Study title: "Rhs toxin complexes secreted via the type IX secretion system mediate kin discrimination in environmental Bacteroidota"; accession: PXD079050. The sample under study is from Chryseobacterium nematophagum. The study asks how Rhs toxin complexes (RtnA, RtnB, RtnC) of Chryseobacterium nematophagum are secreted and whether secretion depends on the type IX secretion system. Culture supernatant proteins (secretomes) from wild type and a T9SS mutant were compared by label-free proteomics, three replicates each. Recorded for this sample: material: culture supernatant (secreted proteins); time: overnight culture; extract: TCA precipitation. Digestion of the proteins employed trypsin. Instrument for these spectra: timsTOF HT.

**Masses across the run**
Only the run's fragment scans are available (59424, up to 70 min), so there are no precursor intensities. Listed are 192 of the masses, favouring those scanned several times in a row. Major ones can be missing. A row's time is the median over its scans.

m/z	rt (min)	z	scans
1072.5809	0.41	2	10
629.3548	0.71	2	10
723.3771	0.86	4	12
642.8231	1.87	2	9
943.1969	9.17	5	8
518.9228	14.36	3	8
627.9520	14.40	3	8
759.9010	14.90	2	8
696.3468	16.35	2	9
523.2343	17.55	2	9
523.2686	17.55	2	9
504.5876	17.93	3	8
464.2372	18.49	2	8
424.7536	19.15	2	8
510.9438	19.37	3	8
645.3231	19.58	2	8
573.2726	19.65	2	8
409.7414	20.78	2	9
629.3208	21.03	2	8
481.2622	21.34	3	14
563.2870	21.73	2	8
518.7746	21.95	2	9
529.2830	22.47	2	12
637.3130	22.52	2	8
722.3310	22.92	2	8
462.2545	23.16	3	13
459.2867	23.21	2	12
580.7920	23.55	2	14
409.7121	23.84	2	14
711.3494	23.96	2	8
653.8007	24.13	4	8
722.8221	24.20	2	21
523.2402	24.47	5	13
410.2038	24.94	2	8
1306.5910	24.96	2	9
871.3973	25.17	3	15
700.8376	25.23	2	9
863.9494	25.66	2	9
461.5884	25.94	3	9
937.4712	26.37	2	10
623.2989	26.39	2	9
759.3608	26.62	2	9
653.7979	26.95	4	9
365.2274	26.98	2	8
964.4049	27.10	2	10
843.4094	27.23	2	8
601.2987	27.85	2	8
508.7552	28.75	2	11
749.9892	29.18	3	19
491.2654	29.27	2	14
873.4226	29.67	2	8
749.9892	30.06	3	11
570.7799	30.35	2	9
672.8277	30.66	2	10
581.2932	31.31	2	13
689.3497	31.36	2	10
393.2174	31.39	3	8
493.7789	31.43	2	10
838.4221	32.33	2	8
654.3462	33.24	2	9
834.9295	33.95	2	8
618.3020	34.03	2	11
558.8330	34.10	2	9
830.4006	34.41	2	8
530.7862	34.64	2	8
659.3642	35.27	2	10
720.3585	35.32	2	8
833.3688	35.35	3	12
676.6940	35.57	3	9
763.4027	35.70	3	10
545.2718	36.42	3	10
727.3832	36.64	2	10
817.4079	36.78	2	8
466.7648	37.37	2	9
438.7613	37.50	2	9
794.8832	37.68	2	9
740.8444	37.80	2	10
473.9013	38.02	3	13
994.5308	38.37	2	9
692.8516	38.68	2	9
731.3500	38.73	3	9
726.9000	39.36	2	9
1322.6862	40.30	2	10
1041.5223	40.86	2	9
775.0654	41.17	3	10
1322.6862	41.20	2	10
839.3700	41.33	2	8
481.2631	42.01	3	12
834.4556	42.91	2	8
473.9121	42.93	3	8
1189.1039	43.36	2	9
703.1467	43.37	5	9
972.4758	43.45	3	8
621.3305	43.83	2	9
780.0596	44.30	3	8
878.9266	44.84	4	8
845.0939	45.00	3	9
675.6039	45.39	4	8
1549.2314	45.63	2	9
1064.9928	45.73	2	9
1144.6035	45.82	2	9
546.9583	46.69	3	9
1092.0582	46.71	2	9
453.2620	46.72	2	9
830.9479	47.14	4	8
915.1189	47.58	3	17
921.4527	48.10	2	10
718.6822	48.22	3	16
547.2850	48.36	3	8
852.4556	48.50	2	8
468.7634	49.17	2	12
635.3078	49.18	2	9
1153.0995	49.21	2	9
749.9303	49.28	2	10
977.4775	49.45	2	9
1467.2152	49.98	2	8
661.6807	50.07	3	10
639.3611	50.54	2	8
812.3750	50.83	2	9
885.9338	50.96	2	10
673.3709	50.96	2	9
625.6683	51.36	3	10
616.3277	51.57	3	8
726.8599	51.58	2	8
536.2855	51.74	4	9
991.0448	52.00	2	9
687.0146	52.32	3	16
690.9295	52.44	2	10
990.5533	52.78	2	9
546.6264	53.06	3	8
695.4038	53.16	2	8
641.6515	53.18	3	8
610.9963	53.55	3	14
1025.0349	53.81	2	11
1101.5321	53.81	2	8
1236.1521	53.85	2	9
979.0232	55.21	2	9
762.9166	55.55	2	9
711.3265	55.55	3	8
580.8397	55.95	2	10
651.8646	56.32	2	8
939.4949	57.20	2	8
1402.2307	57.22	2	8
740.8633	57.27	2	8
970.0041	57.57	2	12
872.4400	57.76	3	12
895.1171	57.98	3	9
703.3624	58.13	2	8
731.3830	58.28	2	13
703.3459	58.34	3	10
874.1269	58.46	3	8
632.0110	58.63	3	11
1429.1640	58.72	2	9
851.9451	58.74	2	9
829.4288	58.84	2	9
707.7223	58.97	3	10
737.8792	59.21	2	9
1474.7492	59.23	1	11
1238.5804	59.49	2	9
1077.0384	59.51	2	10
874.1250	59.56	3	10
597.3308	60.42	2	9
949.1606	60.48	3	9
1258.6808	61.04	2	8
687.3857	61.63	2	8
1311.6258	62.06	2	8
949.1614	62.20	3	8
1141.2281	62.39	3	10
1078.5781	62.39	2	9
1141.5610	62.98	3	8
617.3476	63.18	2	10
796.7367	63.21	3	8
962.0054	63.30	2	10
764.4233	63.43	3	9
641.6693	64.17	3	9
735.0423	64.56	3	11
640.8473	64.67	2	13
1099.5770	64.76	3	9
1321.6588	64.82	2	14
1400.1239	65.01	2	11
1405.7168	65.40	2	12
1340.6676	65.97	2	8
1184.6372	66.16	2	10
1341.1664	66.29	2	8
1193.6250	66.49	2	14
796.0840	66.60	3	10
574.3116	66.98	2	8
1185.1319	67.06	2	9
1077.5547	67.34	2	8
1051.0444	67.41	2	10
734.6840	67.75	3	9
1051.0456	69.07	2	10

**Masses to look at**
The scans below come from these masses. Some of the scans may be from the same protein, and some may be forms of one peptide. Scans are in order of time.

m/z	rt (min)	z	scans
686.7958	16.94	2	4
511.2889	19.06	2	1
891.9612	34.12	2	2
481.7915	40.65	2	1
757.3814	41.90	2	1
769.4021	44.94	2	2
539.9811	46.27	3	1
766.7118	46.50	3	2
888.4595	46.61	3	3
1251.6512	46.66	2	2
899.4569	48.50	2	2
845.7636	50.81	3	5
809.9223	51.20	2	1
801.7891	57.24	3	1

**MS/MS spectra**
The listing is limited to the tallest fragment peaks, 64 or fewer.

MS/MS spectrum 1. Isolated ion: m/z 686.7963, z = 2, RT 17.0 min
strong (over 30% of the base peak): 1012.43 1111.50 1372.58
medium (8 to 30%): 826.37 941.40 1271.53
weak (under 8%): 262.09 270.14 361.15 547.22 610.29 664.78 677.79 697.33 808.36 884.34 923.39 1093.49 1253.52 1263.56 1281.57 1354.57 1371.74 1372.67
ID: no reliable match

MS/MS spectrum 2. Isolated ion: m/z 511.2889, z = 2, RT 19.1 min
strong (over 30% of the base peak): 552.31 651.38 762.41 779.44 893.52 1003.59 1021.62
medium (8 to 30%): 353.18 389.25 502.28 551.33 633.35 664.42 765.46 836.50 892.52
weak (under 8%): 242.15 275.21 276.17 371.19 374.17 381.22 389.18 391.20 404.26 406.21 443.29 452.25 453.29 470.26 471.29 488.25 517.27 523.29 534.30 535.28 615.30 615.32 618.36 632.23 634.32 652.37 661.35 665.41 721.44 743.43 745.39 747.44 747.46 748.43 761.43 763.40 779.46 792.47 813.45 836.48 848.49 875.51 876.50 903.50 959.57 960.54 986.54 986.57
ID: ELQVYNKK, probability 99%
Peaks accounted for: 275.21 [y2], 353.18 [b3-H2O], 371.19 [b3], 389.25 [y3], 391.20 [internal QVY], 406.21 [internal YNK], 452.25 [b4-H2O], 470.26 [b4], 502.28 [parent-H2O 2+], 534.30 [y4-H2O], 535.28 [y4-NH3], 552.31 [y4], 615.32 [b5-H2O], 651.38 [y5], 762.41 [y6-NH3], 779.44 [y6], 875.51 [y7-NH3], 892.52 [y7]

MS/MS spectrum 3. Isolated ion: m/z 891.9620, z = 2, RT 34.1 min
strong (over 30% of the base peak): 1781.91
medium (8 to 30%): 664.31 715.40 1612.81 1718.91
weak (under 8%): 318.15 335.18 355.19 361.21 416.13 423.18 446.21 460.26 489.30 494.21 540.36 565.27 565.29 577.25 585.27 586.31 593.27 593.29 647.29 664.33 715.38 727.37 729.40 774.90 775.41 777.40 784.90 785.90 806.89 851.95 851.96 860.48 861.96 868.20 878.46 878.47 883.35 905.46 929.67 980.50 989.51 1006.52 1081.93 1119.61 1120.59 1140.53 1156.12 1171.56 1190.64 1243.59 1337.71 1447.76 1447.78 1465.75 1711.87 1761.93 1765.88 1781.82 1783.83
ID: AVM(+15.99)QFAIQYPEKVDK, probability 99%
Peaks accounted for: 318.15 [b3], 361.21 [y3], 446.21 [b4], 460.26 [internal QFAI], 489.30 [y4], 593.27 [b5], 647.29 [b6-NH3], 664.31 [b6], 715.40 [y6], 774.90 [y13-CH4SO 2+], 775.41 [y13-CH4SO 2+ M+1], 777.40 [b7], 806.89 [y13 2+], 878.46 [y7], 905.46 [b8], 989.51 [y8-NH3], 1006.52 [y8], 1119.61 [y9], 1190.64 [y10], 1337.71 [y11], 1447.76 [y12-H2O], 1465.75 [y12], 1612.81 [y13], 1711.87 [y14]

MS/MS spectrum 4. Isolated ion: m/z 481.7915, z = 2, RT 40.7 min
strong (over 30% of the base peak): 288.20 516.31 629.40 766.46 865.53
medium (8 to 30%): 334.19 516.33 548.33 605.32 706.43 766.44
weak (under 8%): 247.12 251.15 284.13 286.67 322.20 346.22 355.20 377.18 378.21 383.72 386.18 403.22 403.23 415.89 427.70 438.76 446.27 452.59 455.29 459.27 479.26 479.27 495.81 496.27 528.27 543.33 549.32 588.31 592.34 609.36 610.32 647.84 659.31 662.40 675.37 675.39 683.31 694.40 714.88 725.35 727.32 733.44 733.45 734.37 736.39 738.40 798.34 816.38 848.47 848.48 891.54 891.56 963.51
ID: PVHLIDLR, probability 99%
Peaks accounted for: 251.15 [internal HL], 288.20 [y2], 334.19 [b3], 403.23 [y3], 455.29 [internal LIDL], 516.31 [y4], 629.40 [y5], 675.37 [b6], 766.46 [y6], 848.48 [y7-NH3], 865.53 [y7]

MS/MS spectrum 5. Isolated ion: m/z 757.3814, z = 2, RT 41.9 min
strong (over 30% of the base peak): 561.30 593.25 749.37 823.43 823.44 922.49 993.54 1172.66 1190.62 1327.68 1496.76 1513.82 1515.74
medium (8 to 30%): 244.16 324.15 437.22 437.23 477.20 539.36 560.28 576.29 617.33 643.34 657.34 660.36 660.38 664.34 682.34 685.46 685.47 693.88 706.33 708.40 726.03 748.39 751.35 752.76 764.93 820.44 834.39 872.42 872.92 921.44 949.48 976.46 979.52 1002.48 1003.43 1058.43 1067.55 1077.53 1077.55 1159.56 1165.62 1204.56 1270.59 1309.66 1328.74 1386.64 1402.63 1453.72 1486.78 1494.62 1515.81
ID: WHLQEGFC(+57.02)VIPK, probability 99%
Peaks accounted for: 244.16 [y2], 437.23 [b3], 664.34 [y11 2+], 748.39 [parent-H2O 2+], 751.35 [b6], 820.44 [y7], 949.48 [y8], 1058.43 [b8], 1077.55 [y9], 1190.62 [y10], 1270.59 [b10], 1309.66 [y11-H2O], 1327.68 [y11]

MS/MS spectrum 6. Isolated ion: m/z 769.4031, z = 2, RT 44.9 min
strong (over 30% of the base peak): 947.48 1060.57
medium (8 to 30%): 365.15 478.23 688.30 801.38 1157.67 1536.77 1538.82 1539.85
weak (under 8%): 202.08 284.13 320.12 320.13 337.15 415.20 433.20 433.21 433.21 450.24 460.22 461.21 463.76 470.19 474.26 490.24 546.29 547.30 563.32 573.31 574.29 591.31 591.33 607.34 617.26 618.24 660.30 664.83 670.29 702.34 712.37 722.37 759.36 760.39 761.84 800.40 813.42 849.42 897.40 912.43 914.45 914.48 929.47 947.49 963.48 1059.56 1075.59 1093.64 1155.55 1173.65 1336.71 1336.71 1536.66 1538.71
ID: SNYILPQDEFAIK, probability 99%
Peaks accounted for: 202.08 [b2], 337.15 [a3], 365.15 [b3], 450.24 [a4], 460.22 [b4-H2O], 461.21 [b4-NH3], 470.19 [internal PQDE], 478.23 [b4], 563.32 [a5], 573.31 [b5-H2O], 574.29 [b5-NH3], 591.31 [b5], 607.34 [y5], 617.26 [internal PQDEF], 688.30 [internal PQDEFA], 722.37 [y6], 760.39 [parent-H2O 2+], 929.47 [y8-H2O], 947.48 [y8], 1060.57 [y9], 1173.65 [y10], 1336.71 [y11]

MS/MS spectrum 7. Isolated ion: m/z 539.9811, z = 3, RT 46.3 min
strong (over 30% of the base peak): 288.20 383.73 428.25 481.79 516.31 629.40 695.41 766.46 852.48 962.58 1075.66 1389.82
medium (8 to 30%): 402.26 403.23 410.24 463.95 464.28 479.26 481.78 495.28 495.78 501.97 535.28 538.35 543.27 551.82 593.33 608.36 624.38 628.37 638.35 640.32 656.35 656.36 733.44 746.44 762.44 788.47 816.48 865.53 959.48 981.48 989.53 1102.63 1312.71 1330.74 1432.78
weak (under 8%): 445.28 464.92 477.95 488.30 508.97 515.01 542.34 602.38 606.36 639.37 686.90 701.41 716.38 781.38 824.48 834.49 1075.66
Against scan 4, this peptide measures about 655.35 Da heavier. Shared peaks include that scan's y2, y3, y4, y5, y6 and y7. Shifted by that mass: that scan's b3 to 989.53 (b9 here), b6 to 1330.74 (b12 here).
ID: DLGEKLPVHLIDLR, probability 99%
Peaks accounted for: 288.20 [y2], 383.73 [y6 2+], 403.23 [y3], 428.25 [internal LGEK], 463.95 [y12 3+], 479.26 [internal HLID], 481.79 [y8 2+], 495.28 [b9 2+], 495.78 [b9 2+ M+1], 516.31 [y4], 543.27 [b5], 551.82 [b10 2+], 602.38 [y10 2+], 608.36 [b11 2+], 628.37 [a6], 629.40 [y5], 638.35 [b6-H2O], 656.36 [b6], 686.90 [y12-NH3 2+], 695.41 [y12 2+], 766.46 [y6], 834.49 [b8-H2O], 852.48 [b8], 865.53 [y7], 962.58 [y8], 989.53 [b9], 1075.66 [y9], 1102.63 [b10], 1312.71 [b12-H2O], 1330.74 [b12], 1389.82 [y12]

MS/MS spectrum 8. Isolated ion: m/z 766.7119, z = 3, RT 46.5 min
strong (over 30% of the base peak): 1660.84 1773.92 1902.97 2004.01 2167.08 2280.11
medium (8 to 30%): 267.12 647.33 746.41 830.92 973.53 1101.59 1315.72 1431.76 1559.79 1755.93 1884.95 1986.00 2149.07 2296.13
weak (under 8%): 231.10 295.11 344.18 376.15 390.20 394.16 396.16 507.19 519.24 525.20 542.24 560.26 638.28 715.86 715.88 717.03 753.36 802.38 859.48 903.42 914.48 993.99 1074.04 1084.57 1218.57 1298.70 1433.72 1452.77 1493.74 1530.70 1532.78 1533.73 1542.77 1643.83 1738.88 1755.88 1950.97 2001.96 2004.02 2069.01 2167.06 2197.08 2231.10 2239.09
ID: MYTELTEDTLQNIVKENEK, probability 99%
Peaks accounted for: 231.10 [internal TE], 267.12 [a2], 295.11 [b2], 344.18 [internal TEL], 376.15 [internal YTE-H2O], 390.20 [y3], 394.16 [internal YTE], 396.16 [b3], 507.19 [b4-H2O], 519.24 [y4], 525.20 [b4], 638.28 [b5], 647.33 [y5], 715.88 [y12 2+], 746.41 [y6], 830.92 [y14 2+], 859.48 [y7], 973.53 [y8], 993.99 [y17-NH3 2+], 1084.57 [y9-NH3], 1101.59 [y9], 1298.70 [y11-NH3], 1315.72 [y11], 1542.77 [y13-NH3], 1559.79 [y13], 1643.83 [y14-NH3], 1660.84 [y14], 1755.93 [y15-H2O], 1773.92 [y15], 1884.95 [y16-H2O], 1902.97 [y16], 1986.00 [y17-H2O], 2004.01 [y17], 2149.07 [y18-H2O], 2167.08 [y18]

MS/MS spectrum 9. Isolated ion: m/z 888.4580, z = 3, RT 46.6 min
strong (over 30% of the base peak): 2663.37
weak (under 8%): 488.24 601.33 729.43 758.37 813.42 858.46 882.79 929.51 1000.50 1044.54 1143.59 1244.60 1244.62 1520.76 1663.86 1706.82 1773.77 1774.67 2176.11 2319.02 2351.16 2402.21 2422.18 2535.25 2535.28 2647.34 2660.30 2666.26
ID: KLASENDEIPFLYVDAEKLPESR, probability 99%
Peaks accounted for: 488.24 [y4], 601.33 [y5], 729.43 [y6], 758.37 [b7], 858.46 [y7], 882.79 [parent-NH3 3+], 929.51 [y8], 1000.50 [b9], 1044.54 [y9], 1143.59 [y10], 1244.62 [b11], 1520.76 [b13], 1663.86 [y14], 2176.11 [b19], 2351.16 [y20], 2402.21 [b21], 2422.18 [y21], 2535.25 [y22]

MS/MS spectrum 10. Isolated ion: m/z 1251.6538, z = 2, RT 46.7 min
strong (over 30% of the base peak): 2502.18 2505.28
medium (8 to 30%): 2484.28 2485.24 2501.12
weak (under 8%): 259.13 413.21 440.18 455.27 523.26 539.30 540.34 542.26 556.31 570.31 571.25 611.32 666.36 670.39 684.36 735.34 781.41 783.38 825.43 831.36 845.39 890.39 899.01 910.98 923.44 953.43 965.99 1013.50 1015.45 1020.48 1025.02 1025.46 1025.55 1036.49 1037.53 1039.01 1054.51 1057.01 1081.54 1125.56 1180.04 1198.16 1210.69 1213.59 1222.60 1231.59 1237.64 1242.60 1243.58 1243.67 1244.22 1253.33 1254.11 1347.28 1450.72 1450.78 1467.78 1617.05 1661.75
ID: NNIITQPWSPLGNGNAGLLEHEK, probability 90%
Peaks accounted for: 259.13 [y2-NH3], 413.21 [y3], 455.27 [b4], 542.26 [y4], 556.31 [b5], 666.36 [b6-H2O], 684.36 [b6], 781.41 [b7], 825.43 [y7]

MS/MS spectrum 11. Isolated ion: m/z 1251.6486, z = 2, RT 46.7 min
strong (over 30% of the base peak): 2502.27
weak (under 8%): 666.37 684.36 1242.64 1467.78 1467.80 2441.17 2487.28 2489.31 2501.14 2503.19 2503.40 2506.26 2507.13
ID: NNIITQPWSPLGNGNAGLLEHEK, probability 60%
Peaks accounted for: 666.37 [b6-H2O], 684.36 [b6], 1242.64 [parent-H2O 2+], 2502.27 [parent]

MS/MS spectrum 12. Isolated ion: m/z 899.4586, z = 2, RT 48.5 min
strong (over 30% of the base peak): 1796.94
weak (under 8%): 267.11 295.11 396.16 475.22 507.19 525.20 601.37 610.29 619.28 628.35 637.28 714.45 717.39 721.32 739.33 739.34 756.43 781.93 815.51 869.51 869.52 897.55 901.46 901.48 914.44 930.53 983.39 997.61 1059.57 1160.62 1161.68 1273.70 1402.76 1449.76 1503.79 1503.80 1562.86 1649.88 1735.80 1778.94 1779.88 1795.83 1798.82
Compared with scan 8, the neutral mass is about 500.21 Da lighter. Recurring here: scan 8's b2, b3 and b4. Shifted by that mass: that scan's y9 to 601.37 (y5 here), y11 to 815.51 (y7 here), y13 to 1059.57 (y9 here), y14 to 1160.62 (y10 here), y15 to 1273.70 (y11 here).
ID: MYTELTEDTLQNIVK, probability 99%
Peaks accounted for: 267.11 [a2], 295.11 [b2], 396.16 [b3], 507.19 [b4-H2O], 525.20 [b4], 601.37 [y5], 628.35 [y11-H2O 2+], 714.45 [y6], 721.32 [b6-H2O], 739.33 [b6], 815.51 [y7], 930.53 [y8], 983.39 [b8], 1059.57 [y9], 1160.62 [y10], 1273.70 [y11], 1402.76 [y12], 1503.79 [y13]

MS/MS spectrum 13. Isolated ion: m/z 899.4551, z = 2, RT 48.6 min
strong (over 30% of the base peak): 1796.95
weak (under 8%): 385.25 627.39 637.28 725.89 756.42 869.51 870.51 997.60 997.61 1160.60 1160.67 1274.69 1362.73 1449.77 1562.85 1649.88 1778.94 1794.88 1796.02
ID: MYTELTEDTLQNIVK, probability 60%
Peaks accounted for: 1160.60 [y10]

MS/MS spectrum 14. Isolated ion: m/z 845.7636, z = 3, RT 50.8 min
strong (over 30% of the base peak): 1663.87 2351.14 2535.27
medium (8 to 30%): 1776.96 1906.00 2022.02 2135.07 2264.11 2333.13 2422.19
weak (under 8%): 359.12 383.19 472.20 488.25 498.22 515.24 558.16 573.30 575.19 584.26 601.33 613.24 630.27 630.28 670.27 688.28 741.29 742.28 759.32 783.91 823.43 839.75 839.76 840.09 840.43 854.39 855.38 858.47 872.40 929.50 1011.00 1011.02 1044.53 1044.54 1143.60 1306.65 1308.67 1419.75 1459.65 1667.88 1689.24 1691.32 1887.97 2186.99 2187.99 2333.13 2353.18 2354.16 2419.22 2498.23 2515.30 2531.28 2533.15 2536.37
Compared with scan 9, this peptide measures about 128.08 Da lighter. The peaks in common include that scan's y5, y7, y8, y9, y10, y14, y20 and y21. Shifted by that mass: scan 9's b7 to 630.27 (b6 here), b9 to 872.40 (b8 here).
ID: LASENDEIPFLYVDAEKLPESR, probability 99%
Peaks accounted for: 359.12 [internal END], 383.19 [b4-H2O], 472.20 [internal NDEI], 488.25 [y4], 498.22 [b5-NH3], 515.24 [b5], 601.33 [y5], 613.24 [b6-NH3], 630.27 [b6], 741.29 [b7-H2O], 742.28 [b7-NH3], 759.32 [b7], 783.91 [y13 2+], 823.43 [y14-H2O 2+], 839.76 [parent-H2O 3+], 840.09 [parent-NH3 3+], 854.39 [b8-H2O], 855.38 [b8-NH3], 858.47 [y7], 872.40 [b8], 929.50 [y8], 1011.02 [y17 2+], 1044.53 [y9], 1143.60 [y10], 1306.65 [y11], 1419.75 [y12], 1663.87 [y14], 1776.96 [y15], 1887.97 [y16-H2O], 1906.00 [y16], 2135.07 [y18], 2264.11 [y19], 2333.13 [y20-H2O], 2351.14 [y20], 2422.19 [y21], 2535.27 [parent]

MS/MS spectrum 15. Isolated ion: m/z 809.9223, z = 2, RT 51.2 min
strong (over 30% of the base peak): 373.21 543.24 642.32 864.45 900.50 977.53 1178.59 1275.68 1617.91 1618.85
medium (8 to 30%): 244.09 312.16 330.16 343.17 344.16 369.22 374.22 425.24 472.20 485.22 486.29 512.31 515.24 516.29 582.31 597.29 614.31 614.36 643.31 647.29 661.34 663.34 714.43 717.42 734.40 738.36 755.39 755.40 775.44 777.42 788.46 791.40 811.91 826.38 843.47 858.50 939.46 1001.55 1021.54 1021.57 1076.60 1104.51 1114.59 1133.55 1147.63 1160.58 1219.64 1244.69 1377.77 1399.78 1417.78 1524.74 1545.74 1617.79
ID: NEVEAVLSQYIPEK, probability 99%
Peaks accounted for: 244.09 [b2], 343.17 [b3], 373.21 [y3], 472.20 [b4], 486.29 [y4], 543.24 [b5], 614.31 [a6], 642.32 [b6], 738.36 [b7-NH3], 755.39 [b7], 777.42 [y6], 864.45 [y7], 977.53 [y8], 1076.60 [y9], 1133.55 [b10], 1147.63 [y10]

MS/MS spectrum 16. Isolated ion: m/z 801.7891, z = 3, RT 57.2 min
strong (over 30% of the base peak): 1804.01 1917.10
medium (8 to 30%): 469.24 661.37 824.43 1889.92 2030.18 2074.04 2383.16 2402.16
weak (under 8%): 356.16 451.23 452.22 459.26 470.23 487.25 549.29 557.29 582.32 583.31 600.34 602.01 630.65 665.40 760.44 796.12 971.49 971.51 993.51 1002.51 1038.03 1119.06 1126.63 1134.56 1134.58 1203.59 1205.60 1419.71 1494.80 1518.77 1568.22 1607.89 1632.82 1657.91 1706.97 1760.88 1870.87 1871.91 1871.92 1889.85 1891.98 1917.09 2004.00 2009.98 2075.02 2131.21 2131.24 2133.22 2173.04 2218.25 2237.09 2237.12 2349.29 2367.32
ID: ANSTIIPVINQIELHPLFQQK, probability 90%
Peaks accounted for: 356.16 [b4-H2O], 459.26 [a5], 469.24 [b5-H2O], 470.23 [b5-NH3], 487.25 [b5], 582.32 [b6-H2O], 583.31 [b6-NH3], 600.34 [b6], 665.40 [internal PVINQI], 760.44 [y6], 796.12 [parent-NH3 3+], 1494.80 [y12], 1607.89 [y13], 1706.97 [y14], 1804.01 [y15], 1917.09 [y16], 2030.18 [y17], 2131.21 [y18], 2218.25 [y19]
Looks chimeric with: EGIHAQQKEPMIGVNQELAYFYPELFR, charge 4, m/z 802.66; its peaks: 661.37 [y5], 824.43 [y6], 971.49 [y7], 1134.56 [y8], 1205.60 [y9], 1518.77 [b14], 1632.82 [b15], 1760.88 [b16], 1889.92 [b17], 2074.04 [b19], 2237.09 [b20]

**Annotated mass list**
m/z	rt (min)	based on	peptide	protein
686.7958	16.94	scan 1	unknown	-
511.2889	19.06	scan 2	ELQVYNKK	Aldo/keto reductase (A0A3M7L7Y7)
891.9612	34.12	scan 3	AVM(+15.99)QFAIQYPEKVDK	Alpha/beta fold hydrolase (A0A3M7L9U5)
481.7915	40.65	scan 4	PVHLIDLR	Alpha/beta fold hydrolase (A0A3M7L9U5)
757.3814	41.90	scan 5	WHLQEGFC(+57.02)VIPK	Aldo/keto reductase (A0A3M7L7Y7)
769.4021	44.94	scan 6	SNYILPQDEFAIK	Alpha/beta fold hydrolase (A0A3M7L9U5)
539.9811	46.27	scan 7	DLGEKLPVHLIDLR	Alpha/beta fold hydrolase (A0A3M7L9U5)
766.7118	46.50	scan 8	MYTELTEDTLQNIVKENEK	Thioredoxin (A0A3M7LCF5)
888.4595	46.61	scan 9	KLASENDEIPFLYVDAEKLPESR	Thioredoxin (A0A3M7LCF5)
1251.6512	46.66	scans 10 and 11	NNIITQPWSPLGNGNAGLLEHEK	Aldo/keto reductase (A0A3M7L7Y7)
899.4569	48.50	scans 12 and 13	MYTELTEDTLQNIVK	Thioredoxin (A0A3M7LCF5)
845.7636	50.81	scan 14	LASENDEIPFLYVDAEKLPESR	Thioredoxin (A0A3M7LCF5)
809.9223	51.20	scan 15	NEVEAVLSQYIPEK	Alpha/beta fold hydrolase (A0A3M7L9U5)
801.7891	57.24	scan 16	ANSTIIPVINQIELHPLFQQK	Aldo/keto reductase (A0A3M7L7Y7)

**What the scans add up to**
- Scans 2, 5, 10 and 16: 4 peptides of Aldo/keto reductase (D1632_15010, A0A3M7L7Y7). These scans cover residues 155-206 and 225-236 of its 291 residues. Scan 11 may belong here too.
- Scans 3, 4, 6, 7 and 15: 5 peptides of Alpha/beta fold hydrolase (D1632_07800, A0A3M7L9U5). These scans cover residues 37-50, 93-107, 141-154 and 210-222 of its 260 residues.
- Scans 8, 9, 12 and 14: 4 peptides of Thioredoxin (D1632_09925, A0A3M7LCF5). These scans cover residues 1-19 and 41-63 of its 101 residues. Scan 13 may belong here too.